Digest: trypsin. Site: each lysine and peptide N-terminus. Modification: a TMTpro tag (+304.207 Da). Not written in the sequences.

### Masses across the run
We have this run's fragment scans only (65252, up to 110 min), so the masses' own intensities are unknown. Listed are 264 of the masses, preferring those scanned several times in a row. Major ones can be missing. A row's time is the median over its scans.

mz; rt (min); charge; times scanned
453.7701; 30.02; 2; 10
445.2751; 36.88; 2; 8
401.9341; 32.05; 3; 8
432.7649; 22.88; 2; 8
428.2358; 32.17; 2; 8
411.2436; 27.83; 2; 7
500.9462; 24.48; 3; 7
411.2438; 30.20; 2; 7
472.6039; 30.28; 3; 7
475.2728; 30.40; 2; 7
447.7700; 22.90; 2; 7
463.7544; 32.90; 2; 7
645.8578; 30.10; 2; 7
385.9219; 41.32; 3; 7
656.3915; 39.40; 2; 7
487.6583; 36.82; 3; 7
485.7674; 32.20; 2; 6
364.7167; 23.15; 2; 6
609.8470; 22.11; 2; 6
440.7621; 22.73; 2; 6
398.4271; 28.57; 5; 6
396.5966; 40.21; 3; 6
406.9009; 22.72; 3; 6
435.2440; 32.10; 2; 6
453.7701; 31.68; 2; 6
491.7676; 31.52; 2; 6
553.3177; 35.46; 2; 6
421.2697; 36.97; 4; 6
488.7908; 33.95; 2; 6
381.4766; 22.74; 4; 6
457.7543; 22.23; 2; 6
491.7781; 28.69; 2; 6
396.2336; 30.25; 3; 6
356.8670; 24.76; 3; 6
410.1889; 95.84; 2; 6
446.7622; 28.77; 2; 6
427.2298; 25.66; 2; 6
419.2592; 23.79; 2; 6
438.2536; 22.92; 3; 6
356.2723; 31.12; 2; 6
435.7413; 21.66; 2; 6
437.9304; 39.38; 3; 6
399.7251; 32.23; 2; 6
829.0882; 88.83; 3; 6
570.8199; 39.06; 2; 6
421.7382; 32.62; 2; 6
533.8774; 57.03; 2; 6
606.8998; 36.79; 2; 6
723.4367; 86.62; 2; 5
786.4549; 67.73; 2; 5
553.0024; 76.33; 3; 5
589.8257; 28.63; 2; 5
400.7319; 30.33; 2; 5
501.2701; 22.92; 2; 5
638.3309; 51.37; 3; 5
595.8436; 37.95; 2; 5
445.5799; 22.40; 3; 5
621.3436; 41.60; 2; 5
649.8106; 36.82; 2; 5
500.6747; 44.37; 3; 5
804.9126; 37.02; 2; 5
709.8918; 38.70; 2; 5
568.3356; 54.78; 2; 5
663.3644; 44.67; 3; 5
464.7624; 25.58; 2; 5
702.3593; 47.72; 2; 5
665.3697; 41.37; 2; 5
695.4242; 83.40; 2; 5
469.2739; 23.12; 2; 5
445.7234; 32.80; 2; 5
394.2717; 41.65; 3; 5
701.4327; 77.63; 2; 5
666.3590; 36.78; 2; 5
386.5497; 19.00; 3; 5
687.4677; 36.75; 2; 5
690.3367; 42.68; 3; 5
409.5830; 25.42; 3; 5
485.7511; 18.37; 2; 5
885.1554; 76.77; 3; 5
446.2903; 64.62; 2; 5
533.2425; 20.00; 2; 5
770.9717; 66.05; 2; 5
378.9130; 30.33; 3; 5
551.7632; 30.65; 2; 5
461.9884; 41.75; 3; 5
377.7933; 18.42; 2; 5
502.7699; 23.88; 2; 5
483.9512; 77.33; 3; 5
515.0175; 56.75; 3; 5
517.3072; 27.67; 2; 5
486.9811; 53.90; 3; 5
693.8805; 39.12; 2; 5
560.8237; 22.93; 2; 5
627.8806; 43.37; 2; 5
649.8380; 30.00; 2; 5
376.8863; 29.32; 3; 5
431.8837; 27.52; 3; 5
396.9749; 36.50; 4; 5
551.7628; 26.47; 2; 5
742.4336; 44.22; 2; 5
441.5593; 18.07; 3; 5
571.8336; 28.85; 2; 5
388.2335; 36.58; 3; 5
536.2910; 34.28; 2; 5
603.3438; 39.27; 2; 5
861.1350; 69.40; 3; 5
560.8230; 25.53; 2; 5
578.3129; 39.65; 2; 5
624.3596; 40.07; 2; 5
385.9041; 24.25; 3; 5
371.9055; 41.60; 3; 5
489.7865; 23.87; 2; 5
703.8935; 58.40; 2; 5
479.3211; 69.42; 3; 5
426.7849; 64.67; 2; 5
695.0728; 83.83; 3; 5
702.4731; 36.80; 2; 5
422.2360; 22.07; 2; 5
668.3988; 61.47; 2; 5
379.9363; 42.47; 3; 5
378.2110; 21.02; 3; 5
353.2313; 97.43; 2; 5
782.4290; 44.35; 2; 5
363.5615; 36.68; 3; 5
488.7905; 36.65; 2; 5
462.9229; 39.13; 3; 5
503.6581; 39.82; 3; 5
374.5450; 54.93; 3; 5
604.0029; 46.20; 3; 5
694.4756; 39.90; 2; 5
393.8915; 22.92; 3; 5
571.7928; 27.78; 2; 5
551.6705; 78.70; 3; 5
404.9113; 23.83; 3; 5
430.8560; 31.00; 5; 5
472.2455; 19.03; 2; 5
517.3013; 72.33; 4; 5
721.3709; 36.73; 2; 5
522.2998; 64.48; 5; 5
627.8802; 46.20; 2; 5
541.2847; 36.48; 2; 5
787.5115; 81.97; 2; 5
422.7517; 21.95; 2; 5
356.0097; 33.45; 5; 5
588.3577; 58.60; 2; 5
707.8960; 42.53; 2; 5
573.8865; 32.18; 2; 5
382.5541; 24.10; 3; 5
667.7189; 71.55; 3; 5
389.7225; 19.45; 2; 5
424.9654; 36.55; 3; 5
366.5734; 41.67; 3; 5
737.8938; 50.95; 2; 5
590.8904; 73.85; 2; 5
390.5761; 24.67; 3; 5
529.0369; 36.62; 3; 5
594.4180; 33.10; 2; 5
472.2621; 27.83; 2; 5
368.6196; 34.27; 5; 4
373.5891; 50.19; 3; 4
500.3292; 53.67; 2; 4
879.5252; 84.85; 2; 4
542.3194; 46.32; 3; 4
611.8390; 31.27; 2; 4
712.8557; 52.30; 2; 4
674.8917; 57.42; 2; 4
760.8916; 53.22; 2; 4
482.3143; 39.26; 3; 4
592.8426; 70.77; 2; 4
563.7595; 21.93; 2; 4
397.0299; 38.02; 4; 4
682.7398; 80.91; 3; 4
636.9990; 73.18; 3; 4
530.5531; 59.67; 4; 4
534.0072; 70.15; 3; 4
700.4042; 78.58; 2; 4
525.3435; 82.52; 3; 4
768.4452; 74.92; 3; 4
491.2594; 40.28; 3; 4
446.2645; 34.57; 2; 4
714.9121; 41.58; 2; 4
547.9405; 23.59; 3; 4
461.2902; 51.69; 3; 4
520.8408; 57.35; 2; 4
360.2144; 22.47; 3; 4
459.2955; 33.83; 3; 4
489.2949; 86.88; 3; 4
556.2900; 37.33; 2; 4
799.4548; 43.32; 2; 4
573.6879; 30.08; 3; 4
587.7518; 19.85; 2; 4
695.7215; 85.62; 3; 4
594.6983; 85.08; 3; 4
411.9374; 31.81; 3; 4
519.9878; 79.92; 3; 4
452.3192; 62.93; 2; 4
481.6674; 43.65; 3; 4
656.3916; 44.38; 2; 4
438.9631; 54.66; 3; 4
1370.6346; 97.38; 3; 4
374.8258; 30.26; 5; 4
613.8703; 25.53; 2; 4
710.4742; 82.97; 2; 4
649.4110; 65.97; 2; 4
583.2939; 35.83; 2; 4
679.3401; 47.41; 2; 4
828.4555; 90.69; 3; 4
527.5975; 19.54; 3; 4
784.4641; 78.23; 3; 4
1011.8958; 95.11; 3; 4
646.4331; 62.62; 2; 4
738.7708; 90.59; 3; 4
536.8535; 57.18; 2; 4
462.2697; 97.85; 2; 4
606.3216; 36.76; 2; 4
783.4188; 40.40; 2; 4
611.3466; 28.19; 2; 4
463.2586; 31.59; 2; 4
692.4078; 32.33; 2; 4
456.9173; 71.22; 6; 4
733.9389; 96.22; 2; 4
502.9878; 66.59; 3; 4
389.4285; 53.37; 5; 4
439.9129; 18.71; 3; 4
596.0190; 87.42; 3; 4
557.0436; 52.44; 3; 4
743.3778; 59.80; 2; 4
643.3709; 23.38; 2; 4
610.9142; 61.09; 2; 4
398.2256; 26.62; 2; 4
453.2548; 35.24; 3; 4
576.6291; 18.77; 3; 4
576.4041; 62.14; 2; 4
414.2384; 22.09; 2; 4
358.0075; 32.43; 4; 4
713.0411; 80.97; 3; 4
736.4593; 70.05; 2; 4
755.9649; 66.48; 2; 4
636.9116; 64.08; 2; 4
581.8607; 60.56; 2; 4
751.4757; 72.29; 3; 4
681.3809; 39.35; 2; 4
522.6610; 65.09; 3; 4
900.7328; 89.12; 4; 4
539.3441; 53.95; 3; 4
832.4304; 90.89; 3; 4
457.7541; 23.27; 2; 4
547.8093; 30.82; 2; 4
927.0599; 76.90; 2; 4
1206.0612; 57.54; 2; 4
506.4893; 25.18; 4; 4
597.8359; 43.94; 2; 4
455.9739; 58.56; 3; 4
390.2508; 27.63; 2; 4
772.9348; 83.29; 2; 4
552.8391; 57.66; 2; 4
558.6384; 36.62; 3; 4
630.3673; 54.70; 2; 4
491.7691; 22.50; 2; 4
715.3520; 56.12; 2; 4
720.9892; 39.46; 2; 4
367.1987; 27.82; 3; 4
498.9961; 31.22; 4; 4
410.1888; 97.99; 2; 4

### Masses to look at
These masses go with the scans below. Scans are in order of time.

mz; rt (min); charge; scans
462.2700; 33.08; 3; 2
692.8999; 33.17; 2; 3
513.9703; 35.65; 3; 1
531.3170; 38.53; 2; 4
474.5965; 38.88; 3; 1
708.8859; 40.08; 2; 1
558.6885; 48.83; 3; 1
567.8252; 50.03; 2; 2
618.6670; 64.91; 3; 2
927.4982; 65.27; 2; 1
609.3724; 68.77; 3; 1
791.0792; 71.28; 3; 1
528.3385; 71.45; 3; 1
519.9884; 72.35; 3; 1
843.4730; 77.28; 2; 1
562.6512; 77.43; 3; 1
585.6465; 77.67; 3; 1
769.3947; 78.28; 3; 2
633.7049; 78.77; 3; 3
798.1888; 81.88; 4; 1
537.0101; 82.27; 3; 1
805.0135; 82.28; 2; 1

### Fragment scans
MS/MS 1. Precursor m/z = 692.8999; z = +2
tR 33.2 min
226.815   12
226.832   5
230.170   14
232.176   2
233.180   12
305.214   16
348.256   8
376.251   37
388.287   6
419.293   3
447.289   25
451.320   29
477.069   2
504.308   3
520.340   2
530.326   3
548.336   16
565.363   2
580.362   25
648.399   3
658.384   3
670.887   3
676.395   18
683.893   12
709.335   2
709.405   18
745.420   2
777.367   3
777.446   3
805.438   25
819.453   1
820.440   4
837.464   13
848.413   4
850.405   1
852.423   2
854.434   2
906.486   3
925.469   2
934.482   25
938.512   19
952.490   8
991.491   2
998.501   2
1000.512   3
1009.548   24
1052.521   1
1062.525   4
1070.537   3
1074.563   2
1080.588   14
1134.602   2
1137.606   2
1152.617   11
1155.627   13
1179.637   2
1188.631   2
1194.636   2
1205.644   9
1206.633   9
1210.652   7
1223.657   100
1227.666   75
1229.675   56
Likeliest peptide: AATQEEK
How sure: 0.99
Explained peaks:
- y1 +K, 451.320
- y2 +E, 580.362
- y3 +E, 709.405
- y4 +Q, 837.464
- y5 +T, 938.512
- y6 +A, 1009.548
- b1 +A, 376.251
- b2 +A, 447.289
- b3 +T, 548.336
- b4 +Q, 676.395
- b5 +E, 805.438
- b6 +E, 934.482
- y4-18, 819.453
- y4-17, 820.440
- b3-18, 530.326
- b4-18, 658.384
- a1, 348.256
- a2, 419.293
- a3, 520.340
- a4, 648.399
- a5, 777.446
- a6, 906.486
- precursor-18(2+), 683.893
- cleaved tag, 305.214

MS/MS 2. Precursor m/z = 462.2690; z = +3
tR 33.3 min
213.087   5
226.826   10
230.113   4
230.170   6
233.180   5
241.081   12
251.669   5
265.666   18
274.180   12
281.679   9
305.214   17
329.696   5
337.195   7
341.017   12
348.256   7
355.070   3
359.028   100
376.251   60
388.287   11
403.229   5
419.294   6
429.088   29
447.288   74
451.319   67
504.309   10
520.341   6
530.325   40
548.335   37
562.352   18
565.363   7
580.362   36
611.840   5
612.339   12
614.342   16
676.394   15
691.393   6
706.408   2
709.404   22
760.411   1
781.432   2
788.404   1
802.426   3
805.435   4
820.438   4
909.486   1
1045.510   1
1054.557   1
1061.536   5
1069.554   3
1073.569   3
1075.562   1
Same neutral mass as scan 1, at another charge and at about the same time. Shared peaks include that scan's b1, b2, b3, b4, b5, y1, y2 and y3.
Likeliest peptide: AATQEEK
How sure: 0.98
Explained peaks:
- y1 +K, 451.319
- y2 +E, 580.362
- y3 +E, 709.404
- b1 +A, 376.251
- b2 +A, 447.288
- b3 +T, 548.335
- b4 +Q, 676.394
- b5 +E, 805.435
- y2-18, 562.352
- y2-18(2+), 281.679
- y3-18, 691.393
- y4-17, 820.438
- b3-18, 530.325
- b5-17, 788.404
- a1, 348.256
- a2, 419.294
- a3, 520.341
- int. TQ, 230.113
- cleaved tag, 305.214

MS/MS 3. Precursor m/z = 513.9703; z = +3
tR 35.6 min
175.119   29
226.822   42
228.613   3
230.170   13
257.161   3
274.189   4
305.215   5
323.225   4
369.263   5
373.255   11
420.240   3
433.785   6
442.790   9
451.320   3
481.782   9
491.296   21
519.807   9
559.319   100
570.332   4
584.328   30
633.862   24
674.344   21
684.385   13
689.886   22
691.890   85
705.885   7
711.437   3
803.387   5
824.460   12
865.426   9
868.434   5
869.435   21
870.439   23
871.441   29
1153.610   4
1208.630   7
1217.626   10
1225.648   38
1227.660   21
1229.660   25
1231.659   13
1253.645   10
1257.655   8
Likeliest peptide: KEDGEVVR
How sure: 0.40
Other candidates: KEGDEVVR - 0.35
Explained peaks, taking the likeliest candidate:
- y1 +R, 175.119
- y2 +V, 274.189
- y3 +V, 373.255
- y5 +GE, 559.319
- y6 +D, 674.344
- y7 +E, 803.387
- b1(2+) +K, 369.263
- b2(2+) +E, 433.785
- b3(2+) +D, 491.296
- b4(2+) +G, 519.807
- b5(2+) +E, 584.328
- b6(2+) +V, 633.862
- y2-17, 257.161
- cleaved tag, 305.215

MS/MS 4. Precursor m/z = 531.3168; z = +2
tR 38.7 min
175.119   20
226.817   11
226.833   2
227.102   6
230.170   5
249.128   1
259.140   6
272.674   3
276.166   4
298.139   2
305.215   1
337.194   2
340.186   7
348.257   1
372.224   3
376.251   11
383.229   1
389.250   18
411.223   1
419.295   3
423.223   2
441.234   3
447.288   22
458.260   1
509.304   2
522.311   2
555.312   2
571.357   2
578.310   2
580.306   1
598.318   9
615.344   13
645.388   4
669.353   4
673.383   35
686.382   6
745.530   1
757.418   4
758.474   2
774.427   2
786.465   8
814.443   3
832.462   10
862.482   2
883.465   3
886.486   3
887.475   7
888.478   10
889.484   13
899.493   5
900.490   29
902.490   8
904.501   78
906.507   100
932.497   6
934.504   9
Likeliest peptide: AAPEITR
How sure: 0.98
Explained peaks:
- y1 +R, 175.119
- y2 +T, 276.166
- y3 +I, 389.250
- y5 +PE, 615.344
- y6 +A, 686.382
- b1 +A, 376.251
- b2 +A, 447.288
- b4 +PE, 673.383
- b5 +I, 786.465
- y2-17, 259.140
- y3-17, 372.224
- y5-17, 598.318
- y6-17, 669.353
- a1, 348.257
- a2, 419.295
- a4, 645.388
- a5, 758.474
- precursor-18(2+), 522.311
- int. APE, 298.139
- int. PEI, 340.186
- int. APEI, 411.223
- int. PEIT, 441.234
- cleaved tag, 305.215

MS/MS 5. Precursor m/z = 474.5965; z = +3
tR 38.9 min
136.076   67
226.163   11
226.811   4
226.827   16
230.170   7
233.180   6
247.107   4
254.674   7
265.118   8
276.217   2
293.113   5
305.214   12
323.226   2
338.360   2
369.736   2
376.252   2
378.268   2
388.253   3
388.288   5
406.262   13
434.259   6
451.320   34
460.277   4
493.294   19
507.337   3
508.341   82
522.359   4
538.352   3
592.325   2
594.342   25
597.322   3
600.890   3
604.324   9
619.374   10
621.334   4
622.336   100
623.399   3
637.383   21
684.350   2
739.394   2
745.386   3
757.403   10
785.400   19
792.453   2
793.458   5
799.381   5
Likeliest peptide: TSEYEGK
How sure: 0.98
Explained peaks:
- y1 +K, 451.320
- y1(2+), 226.163
- y2 +G, 508.341
- y2(2+), 254.674
- y3 +E, 637.383
- b1 +T, 406.262
- b2 +S, 493.294
- b3 +E, 622.336
- b4 +Y, 785.400
- y3-18, 619.374
- b3-18, 604.324
- a1, 378.268
- a3, 594.342
- a4, 757.403
- int. EY-28, 265.118
- int. EY, 293.113
- Y immonium, 136.076
- cleaved tag, 305.214

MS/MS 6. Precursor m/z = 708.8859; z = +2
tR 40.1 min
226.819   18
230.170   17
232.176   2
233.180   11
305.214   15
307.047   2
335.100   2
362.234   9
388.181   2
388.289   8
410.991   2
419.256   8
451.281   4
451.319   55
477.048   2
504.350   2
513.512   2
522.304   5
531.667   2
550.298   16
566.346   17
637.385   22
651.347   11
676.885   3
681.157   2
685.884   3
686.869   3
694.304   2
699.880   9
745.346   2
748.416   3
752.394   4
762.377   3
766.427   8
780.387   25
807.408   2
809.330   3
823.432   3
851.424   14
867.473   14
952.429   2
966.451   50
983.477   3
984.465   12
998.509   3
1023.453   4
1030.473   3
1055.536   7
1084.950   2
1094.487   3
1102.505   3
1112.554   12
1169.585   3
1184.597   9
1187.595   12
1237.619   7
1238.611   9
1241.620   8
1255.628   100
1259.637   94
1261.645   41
Likeliest peptide: GGMTEADK
How sure: 0.99
Explained peaks:
- y1 +K, 451.319
- y2 +D, 566.346
- y3 +A, 637.385
- y4 +E, 766.427
- y5 +T, 867.473
- y6 +M, 998.509
- y7 +G, 1055.536
- b1 +G, 362.234
- b2 +G, 419.256
- b3 +M, 550.298
- b4 +T, 651.347
- b5 +E, 780.387
- b6 +A, 851.424
- b7 +D, 966.451
- y4-18, 748.416
- b5-18, 762.377
- a3, 522.304
- a5, 752.394
- a6, 823.432
- precursor-18(2+), 699.880
- cleaved tag, 305.214

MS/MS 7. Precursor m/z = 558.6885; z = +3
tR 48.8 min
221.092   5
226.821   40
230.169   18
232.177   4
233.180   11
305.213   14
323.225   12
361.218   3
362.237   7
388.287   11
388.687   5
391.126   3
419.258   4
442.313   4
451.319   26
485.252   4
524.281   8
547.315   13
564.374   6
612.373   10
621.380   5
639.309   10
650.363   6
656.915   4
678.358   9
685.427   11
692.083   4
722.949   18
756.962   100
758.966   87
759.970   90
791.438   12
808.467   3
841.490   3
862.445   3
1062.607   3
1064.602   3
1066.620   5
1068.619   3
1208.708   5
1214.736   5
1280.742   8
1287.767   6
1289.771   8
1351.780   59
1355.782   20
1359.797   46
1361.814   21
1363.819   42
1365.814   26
Likeliest peptide: GGQMLKK
How sure: 0.90
Explained peaks:
- y1 +K, 451.319
- y2(2+) +K, 442.313
- y4(2+) +ML, 564.374
- y6(2+) +GQ, 656.915
- b1 +G, 362.237
- b2 +G, 419.258
- b3 +Q, 547.315
- b4 +M, 678.358
- b5 +L, 791.438
- b6(2+) +K, 612.373
- a4, 650.363
- cleaved tag, 305.213

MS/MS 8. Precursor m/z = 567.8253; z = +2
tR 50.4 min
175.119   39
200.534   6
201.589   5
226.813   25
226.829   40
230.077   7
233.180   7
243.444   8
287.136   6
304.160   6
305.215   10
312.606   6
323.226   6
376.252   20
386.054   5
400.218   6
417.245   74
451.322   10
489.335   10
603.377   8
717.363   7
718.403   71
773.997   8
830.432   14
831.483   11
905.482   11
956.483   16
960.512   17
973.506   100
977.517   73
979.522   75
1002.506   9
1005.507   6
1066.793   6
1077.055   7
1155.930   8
Likeliest peptide: ALNDLER
How sure: 0.85
Explained peaks:
- y1 +R, 175.119
- y2 +E, 304.160
- y3 +L, 417.245
- b1 +A, 376.252
- b2 +L, 489.335
- b3 +N, 603.377
- b4 +D, 718.403
- b5 +L, 831.483
- y2-17, 287.136
- y3-17, 400.218
- cleaved tag, 305.215

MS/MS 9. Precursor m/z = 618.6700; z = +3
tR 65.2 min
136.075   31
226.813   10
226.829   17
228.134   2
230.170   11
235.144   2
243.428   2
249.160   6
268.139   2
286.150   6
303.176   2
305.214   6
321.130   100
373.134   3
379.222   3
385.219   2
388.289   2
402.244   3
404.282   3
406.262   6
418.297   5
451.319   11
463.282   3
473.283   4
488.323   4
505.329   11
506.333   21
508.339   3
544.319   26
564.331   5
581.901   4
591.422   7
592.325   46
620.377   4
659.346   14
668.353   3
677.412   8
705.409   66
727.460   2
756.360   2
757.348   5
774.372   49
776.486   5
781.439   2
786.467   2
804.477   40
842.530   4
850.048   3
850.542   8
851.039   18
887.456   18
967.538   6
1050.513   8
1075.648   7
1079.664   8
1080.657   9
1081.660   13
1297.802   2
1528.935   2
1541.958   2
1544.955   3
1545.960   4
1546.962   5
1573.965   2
Likeliest peptide: TGELVYLN[Deamidated]DAAVQR
How sure: 0.99
Explained peaks:
- y2 +QR, 303.176
- y3 +V, 402.244
- y4 +A, 473.283
- y5 +A, 544.319
- y6 +D, 659.346
- y7 +N[Deamidated], 774.372
- y8 +L, 887.456
- y9 +Y, 1050.513
- b1 +T, 406.262
- b2 +G, 463.282
- b3 +E, 592.325
- b4 +L, 705.409
- b5 +V, 804.477
- b6 +Y, 967.538
- y2-17, 286.150
- y3-17, 385.219
- y7-18, 756.360
- y7-17, 757.348
- b5-18, 786.467
- a3, 564.331
- a4, 677.412
- a5, 776.486
- int. VQ, 228.134
- int. N[Deamidated]DAA, 373.134
- Y immonium, 136.075
- cleaved tag, 305.214

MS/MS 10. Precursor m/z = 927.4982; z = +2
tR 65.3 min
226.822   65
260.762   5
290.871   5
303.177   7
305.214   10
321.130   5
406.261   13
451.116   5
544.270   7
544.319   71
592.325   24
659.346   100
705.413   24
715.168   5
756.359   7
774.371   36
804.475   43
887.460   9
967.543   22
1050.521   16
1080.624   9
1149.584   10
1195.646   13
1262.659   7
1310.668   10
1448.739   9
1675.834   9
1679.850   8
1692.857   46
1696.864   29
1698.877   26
The same neutral mass as scan 9, at another charge and at about the same time. The peaks in common include that scan's b5, b6, y2, y5, y6, y7, y8 and y9.
Likeliest peptide: TGELVYLN[Deamidated]DAAVQR
How sure: 0.99
Explained peaks:
- y2 +QR, 303.177
- y5 +AAV, 544.319
- y6 +D, 659.346
- y7 +N[Deamidated], 774.371
- y8 +L, 887.460
- y9 +Y, 1050.521
- y10 +V, 1149.584
- y11 +L, 1262.659
- y13 +GE, 1448.739
- b1 +T, 406.261
- b3 +GE, 592.325
- b4 +L, 705.413
- b5 +V, 804.475
- b6 +Y, 967.543
- b7 +L, 1080.624
- b8 +N[Deamidated], 1195.646
- b9 +D, 1310.668
- y7-18, 756.359
- cleaved tag, 305.214

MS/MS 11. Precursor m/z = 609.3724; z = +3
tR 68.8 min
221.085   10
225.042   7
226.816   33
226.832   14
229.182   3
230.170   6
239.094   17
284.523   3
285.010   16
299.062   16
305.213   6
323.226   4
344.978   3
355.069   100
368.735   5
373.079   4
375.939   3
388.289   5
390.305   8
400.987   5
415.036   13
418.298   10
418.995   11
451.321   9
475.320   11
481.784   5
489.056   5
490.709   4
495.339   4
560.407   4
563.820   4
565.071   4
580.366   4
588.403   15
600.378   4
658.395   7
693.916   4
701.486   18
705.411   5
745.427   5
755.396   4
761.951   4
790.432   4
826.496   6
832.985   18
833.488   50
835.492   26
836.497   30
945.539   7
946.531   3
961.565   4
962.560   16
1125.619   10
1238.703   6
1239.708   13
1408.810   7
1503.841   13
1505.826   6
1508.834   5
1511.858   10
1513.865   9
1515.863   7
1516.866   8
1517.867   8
Likeliest peptide: LGILYPEKER
How sure: 0.99
Explained peaks:
- y3(2+) +KER, 368.735
- y5 +PE, 962.560
- y5(2+), 481.784
- y6 +Y, 1125.619
- y7 +L, 1238.703
- y9 +GI, 1408.810
- b1 +L, 418.298
- b2 +G, 475.320
- b3 +I, 588.403
- b4 +L, 701.486
- b9(2+), 826.496
- y5-17, 945.539
- a1, 390.305
- a3, 560.407
- cleaved tag, 305.213

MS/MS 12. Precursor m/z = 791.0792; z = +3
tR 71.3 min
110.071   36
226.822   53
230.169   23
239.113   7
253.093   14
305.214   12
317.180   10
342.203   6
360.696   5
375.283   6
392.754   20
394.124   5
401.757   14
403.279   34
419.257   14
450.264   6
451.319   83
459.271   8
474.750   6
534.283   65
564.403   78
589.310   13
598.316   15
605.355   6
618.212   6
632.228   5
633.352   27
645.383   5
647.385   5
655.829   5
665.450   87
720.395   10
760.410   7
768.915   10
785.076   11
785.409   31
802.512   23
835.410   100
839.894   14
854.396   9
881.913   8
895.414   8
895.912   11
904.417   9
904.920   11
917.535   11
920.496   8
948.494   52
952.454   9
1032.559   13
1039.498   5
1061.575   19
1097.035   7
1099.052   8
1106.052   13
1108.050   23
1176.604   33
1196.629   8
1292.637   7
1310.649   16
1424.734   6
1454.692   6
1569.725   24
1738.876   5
Likeliest peptide: NDVSDLIDYDDHTLK
How sure: 0.99
Explained peaks:
- y1 +K, 451.319
- y2 +L, 564.403
- y3 +T, 665.450
- y4 +H, 802.512
- y4(2+), 401.757
- y5 +D, 917.535
- y5(2+), 459.271
- y6 +D, 1032.559
- y7(2+) +Y, 598.316
- y8 +D, 1310.649
- y8(2+), 655.829
- y10(2+) +LI, 768.915
- y12 +SD, 1738.876
- b1 +N, 419.257
- b2 +D, 534.283
- b3 +V, 633.352
- b5 +SD, 835.410
- b6 +L, 948.494
- b7 +I, 1061.575
- b8 +D, 1176.604
- b10 +YD, 1454.692
- b11 +D, 1569.725
- b13(2+) +HT, 904.417
- y4-18(2+), 392.754
- y5-18(2+), 450.264
- y7-18(2+), 589.310
- y8-18, 1292.637
- b13-18(2+), 895.414
- b13-17(2+), 895.912
- b14-17(2+), 952.454
- a3, 605.355
- a6, 920.496
- precursor-18(3+), 785.076
- precursor-17(3+), 785.409
- int. HT, 239.113
- int. DH, 253.093
- int. DLI, 342.203
- int. DYD, 394.124
- H immonium, 110.071
- cleaved tag, 305.214
- b13(2+) iso1, 904.920

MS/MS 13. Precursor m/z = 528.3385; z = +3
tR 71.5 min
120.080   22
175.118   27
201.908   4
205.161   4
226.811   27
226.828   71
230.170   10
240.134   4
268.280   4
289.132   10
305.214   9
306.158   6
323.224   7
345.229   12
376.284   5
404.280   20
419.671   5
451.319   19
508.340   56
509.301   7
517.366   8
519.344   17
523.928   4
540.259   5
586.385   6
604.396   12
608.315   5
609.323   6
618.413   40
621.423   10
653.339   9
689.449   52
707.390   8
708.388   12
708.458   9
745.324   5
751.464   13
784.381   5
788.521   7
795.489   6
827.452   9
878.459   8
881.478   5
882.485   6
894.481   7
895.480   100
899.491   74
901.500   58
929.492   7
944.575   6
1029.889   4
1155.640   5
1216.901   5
Likeliest peptide: TLVAVSSLGK
How sure: 0.99
Explained peaks:
- y1 +K, 451.319
- y2 +G, 508.340
- y3 +L, 621.423
- y4 +S, 708.458
- y5 +S, 795.489
- b2 +TL, 519.344
- b3 +V, 618.413
- b4 +A, 689.449
- b5 +V, 788.521
- y3-17, 604.396
- b7-18, 944.575
- cleaved tag, 305.214

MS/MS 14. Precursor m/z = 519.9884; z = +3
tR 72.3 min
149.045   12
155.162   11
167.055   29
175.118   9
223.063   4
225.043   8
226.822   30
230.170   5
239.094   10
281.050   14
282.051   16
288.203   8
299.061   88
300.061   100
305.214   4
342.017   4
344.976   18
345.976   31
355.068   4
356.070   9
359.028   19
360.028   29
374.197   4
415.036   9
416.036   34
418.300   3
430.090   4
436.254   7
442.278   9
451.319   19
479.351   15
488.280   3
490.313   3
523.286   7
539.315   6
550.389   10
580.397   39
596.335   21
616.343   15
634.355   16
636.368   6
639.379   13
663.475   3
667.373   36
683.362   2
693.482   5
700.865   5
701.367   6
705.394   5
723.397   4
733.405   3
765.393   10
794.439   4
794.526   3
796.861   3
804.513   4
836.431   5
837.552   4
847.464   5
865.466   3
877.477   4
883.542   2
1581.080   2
Likeliest peptide: MSISATLVK
How sure: 0.90
Explained peaks:
- y1 +K, 451.319
- y2 +V, 550.389
- y3 +L, 663.475
- b1 +M, 436.254
- b2 +S, 523.286
- b3 +I, 636.368
- b4 +S, 723.397
- b5 +A, 794.439
- b4-18, 705.394
- b6-18, 877.477
- cleaved tag, 305.214

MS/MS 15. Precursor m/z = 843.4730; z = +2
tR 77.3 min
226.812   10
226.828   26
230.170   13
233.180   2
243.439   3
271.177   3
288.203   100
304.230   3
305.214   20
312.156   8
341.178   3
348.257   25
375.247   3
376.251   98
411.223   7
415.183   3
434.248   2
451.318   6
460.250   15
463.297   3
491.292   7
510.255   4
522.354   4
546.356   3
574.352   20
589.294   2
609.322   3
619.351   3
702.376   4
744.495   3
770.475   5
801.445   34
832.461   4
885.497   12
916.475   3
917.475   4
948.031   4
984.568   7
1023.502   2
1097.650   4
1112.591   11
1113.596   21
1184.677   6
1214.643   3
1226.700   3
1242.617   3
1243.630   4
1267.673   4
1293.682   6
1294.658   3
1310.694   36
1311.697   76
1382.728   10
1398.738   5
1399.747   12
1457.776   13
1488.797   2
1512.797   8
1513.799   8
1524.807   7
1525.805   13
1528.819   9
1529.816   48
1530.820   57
Likeliest peptide: APTPVDVIEGDIR
How sure: 0.99
Explained peaks:
- y2 +IR, 288.203
- y4 +GD, 460.250
- y5 +E, 589.294
- y6 +I, 702.376
- y7 +V, 801.445
- y8 +D, 916.475
- y10 +PV, 1112.591
- y12 +PT, 1310.694
- b1 +A, 376.251
- b3 +PT, 574.352
- b5 +PV, 770.475
- b6 +D, 885.497
- b7 +V, 984.568
- b8 +I, 1097.650
- b9 +E, 1226.700
- b11 +GD, 1398.738
- y2-17, 271.177
- a1, 348.257
- a3, 546.356
- int. PVD, 312.156
- int. PVDV, 411.223
- int. IEGD, 415.183
- int. PTPVD, 510.255
- int. PTPVDV, 609.322
- cleaved tag, 305.214

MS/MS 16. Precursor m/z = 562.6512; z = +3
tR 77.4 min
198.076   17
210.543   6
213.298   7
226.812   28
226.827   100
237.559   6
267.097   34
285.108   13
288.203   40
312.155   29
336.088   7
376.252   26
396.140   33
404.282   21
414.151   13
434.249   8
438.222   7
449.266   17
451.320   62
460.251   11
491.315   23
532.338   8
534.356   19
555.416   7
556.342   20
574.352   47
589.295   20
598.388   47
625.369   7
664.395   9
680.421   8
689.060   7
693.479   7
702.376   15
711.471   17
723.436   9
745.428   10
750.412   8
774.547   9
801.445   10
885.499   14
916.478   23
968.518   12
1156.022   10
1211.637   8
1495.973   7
Same neutral mass as scan 15, at another charge and at about the same time. Recurring here: that scan's b3, b6, y2, y4, y5, y6, y7 and y8.
Likeliest peptide: APTPVDVIEGDIR
How sure: 0.99
Explained peaks:
- y2 +IR, 288.203
- y4 +GD, 460.251
- y5 +E, 589.295
- y6 +I, 702.376
- y7 +V, 801.445
- y8 +D, 916.478
- b1 +A, 376.252
- b3 +PT, 574.352
- b6 +PVD, 885.499
- b3-18, 556.342
- int. PVD, 312.155

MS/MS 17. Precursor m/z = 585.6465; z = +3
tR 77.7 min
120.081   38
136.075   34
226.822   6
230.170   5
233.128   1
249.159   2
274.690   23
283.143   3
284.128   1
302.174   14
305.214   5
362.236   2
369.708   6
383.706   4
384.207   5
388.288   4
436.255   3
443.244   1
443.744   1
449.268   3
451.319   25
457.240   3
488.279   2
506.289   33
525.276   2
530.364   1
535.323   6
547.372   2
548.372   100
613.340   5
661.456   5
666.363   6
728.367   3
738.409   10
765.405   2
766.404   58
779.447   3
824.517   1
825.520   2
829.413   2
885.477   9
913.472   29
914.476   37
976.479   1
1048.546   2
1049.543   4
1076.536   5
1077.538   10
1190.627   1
Likeliest peptide: MVMLFTN[Deamidated]SHTIR
How sure: 0.85
Explained peaks:
- y5, 613.340
- y6 +N[Deamidated], 728.367
- y7 +T, 829.413
- y8 +F, 976.479
- b1 +M, 436.255
- b2 +V, 535.323
- b3 +M, 666.363
- b4 +L, 779.447
- F immonium, 120.081
- cleaved tag, 305.214

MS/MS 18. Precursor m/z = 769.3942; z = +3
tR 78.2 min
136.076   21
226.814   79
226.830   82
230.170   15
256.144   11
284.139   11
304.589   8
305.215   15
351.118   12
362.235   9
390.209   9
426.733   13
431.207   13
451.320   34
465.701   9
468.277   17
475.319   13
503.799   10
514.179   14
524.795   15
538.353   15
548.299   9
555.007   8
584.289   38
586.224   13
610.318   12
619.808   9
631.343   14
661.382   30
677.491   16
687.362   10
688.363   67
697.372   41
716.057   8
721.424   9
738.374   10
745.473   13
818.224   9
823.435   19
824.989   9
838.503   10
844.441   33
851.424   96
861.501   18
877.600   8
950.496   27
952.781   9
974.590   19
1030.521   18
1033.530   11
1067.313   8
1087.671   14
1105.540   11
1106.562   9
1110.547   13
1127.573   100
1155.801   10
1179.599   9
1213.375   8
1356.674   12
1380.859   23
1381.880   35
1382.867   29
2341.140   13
Likeliest peptide: YYGYVTQPWFIGHSQR
How sure: 0.99
Explained peaks:
- y3 +SQR, 390.209
- y5 +GH, 584.289
- y6 +I, 697.372
- y7 +F, 844.441
- y8 +W, 1030.521
- y9 +P, 1127.573
- y11 +TQ, 1356.674
- b1 +Y, 468.277
- b2 +Y, 631.343
- b3 +G, 688.363
- b4 +Y, 851.424
- b5 +V, 950.496
- b7 +TQ, 1179.599
- y9-17, 1110.547
- y10-17(2+), 619.808
- b6-18, 1033.530
- a4, 823.435
- int. PW-28, 256.144
- int. PW, 284.139
- int. PWF, 431.207
- int. PWFIGH, 738.374
- Y immonium, 136.076
- cleaved tag, 305.215

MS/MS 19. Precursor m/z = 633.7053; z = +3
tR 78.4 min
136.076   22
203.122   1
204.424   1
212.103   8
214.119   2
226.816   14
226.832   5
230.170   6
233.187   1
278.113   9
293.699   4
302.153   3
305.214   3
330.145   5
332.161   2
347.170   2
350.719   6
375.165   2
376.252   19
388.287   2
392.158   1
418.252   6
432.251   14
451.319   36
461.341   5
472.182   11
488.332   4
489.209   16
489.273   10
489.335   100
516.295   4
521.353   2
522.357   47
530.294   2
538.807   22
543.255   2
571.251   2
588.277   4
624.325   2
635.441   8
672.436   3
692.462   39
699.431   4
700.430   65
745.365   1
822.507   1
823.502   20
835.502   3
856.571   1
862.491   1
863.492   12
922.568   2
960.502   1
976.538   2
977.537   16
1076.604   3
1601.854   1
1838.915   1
Likeliest peptide: AIPNYNVMGLAK
How sure: 0.99
Explained peaks:
- y1 +K, 451.319
- y2 +A, 522.357
- y3 +L, 635.441
- y4 +G, 692.462
- y5 +M, 823.502
- y6 +V, 922.568
- b1 +A, 376.252
- b2 +I, 489.335
- b4 +PN, 700.430
- b5 +Y, 863.492
- b6 +N, 977.537
- b7 +V, 1076.604
- b6-17, 960.502
- a2, 461.341
- a4, 672.436
- a5, 835.502
- int. PN, 212.103
- int. NV, 214.119
- int. NY, 278.113
- int. MGL, 302.153
- int. PNY, 375.165
- int. NYN, 392.158
- int. PNYN, 489.209
- int. PNYNV, 588.277
- Y immonium, 136.076
- cleaved tag, 305.214

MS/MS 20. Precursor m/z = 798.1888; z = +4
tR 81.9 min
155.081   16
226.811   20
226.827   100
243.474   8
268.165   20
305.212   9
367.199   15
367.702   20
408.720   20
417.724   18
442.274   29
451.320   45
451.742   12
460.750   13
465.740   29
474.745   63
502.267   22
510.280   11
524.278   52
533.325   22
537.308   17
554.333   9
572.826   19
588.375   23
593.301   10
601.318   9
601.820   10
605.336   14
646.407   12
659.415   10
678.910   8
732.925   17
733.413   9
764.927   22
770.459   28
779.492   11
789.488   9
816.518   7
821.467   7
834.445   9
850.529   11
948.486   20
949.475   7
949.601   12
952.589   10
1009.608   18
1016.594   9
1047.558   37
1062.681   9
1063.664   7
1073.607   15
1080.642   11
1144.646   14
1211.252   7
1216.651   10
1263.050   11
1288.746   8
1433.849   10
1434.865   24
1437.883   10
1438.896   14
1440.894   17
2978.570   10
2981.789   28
Likeliest peptide: HYQTNVPGIYAIGDVIAGPM[Oxidation]LAHK
How sure: 0.99
Explained peaks:
- y1 +K, 451.320
- y2 +H, 588.375
- y3 +A, 659.415
- y6 +PM[Oxidation]L, 1016.594
- y7 +G, 1073.607
- y7(2+), 537.308
- y8 +A, 1144.646
- y8(2+), 572.826
- y12(2+), 764.927
- y13(2+) +I, 821.467
- b1 +H, 442.274
- b2 +Y, 605.336
- b3(2+) +Q, 367.199
- b4 +T, 834.445
- b4(2+), 417.724
- b5 +N, 948.486
- b5(2+), 474.745
- b6 +V, 1047.558
- b6(2+), 524.278
- b8(2+) +PG, 601.318
- y6-64, 952.589
- y7-64, 1009.608
- y8-64, 1080.642
- y12-64(2+), 732.925
- b4-18(2+), 408.720
- b5-18(2+), 465.740
- int. PG, 155.081
- int. PGI, 268.165
- int. PGIYA, 502.267
- cleaved tag, 305.212
- b8(2+) iso1, 601.820
Likely also present: LDLVASLQK (2+, m/z 798.00): b2 533.325, b3 646.407, y4 779.492, b5 816.518, y5 850.529, y6 949.601, y7 1062.681

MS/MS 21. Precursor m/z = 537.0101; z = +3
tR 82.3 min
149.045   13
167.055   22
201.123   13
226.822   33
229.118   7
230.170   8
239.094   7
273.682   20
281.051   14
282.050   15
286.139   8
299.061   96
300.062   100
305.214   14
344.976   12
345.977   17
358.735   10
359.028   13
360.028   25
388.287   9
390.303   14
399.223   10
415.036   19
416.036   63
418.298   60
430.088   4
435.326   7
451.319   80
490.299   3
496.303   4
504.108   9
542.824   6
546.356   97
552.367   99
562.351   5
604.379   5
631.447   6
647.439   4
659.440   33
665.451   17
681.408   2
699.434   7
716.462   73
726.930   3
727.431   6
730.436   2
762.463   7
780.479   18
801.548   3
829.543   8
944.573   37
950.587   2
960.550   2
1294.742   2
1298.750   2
Likeliest peptide: IQLGLDLTK
How sure: 0.60
Other candidates: IQLGIDLTK - 0.35
Explained peaks, taking the likeliest candidate:
- y1 +K, 451.319
- y2 +T, 552.367
- y3 +L, 665.451
- y4 +D, 780.479
- y6 +GL, 950.587
- b1 +I, 418.298
- b2 +Q, 546.356
- b3 +L, 659.440
- b4 +G, 716.462
- b5 +L, 829.543
- b6 +D, 944.573
- y3-18, 647.439
- y4-18, 762.463
- b4-17, 699.434
- a1, 390.303
- a3, 631.447
- a5, 801.548
- int. LD-28, 201.123
- int. LD, 229.118
- int. GLD, 286.139
- int. LGLD, 399.223
- cleaved tag, 305.214

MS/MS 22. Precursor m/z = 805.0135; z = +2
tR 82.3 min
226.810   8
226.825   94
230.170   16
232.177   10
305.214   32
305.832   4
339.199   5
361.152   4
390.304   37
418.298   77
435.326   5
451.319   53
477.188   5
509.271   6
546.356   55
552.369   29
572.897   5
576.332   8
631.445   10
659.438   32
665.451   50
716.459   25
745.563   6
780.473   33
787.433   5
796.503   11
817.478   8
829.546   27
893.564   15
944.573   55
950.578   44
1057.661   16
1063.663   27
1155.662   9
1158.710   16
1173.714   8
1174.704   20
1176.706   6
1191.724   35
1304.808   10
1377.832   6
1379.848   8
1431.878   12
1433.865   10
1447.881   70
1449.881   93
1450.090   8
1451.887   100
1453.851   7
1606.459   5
Likeliest peptide: IQLGLDLTK
How sure: 0.60
Other candidates: IQLGIDLTK - 0.35
Explained peaks, taking the likeliest candidate:
- y1 +K, 451.319
- y2 +T, 552.369
- y3 +L, 665.451
- y4 +D, 780.473
- y5 +L, 893.564
- y6 +G, 950.578
- y7 +L, 1063.663
- y8 +Q, 1191.724
- b1 +I, 418.298
- b2 +Q, 546.356
- b3 +L, 659.438
- b4 +G, 716.459
- b5 +L, 829.546
- b6 +D, 944.573
- b7 +L, 1057.661
- b8 +T, 1158.710
- y8-18, 1173.714
- y8-17, 1174.704
- a1, 390.304
- a3, 631.445
- precursor-17(2+), 796.503
- cleaved tag, 305.214

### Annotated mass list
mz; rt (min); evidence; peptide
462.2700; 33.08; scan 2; AATQEEK
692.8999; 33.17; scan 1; AATQEEK
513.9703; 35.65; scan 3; KEDGEVVR (only a guess)
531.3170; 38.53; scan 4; AAPEITR
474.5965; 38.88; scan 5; TSEYEGK
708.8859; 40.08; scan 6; GGMTEADK
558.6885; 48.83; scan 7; GGQMLKK
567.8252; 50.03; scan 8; ALNDLER
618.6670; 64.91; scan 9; TGELVYLN[Deamidated]DAAVQR
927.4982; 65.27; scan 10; TGELVYLN[Deamidated]DAAVQR
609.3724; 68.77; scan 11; LGILYPEKER
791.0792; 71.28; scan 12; NDVSDLIDYDDHTLK
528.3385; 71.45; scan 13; TLVAVSSLGK
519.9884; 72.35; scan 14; MSISATLVK
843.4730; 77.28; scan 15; APTPVDVIEGDIR
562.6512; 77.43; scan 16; APTPVDVIEGDIR
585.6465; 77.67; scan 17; MVMLFTN[Deamidated]SHTIR
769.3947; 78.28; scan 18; YYGYVTQPWFIGHSQR
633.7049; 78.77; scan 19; AIPNYNVMGLAK
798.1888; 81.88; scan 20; HYQTNVPGIYAIGDVIAGPM[Oxidation]LAHK
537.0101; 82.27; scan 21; IQLGLDLTK (I or L uncertain)
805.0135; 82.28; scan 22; IQLGLDLTK (I or L uncertain)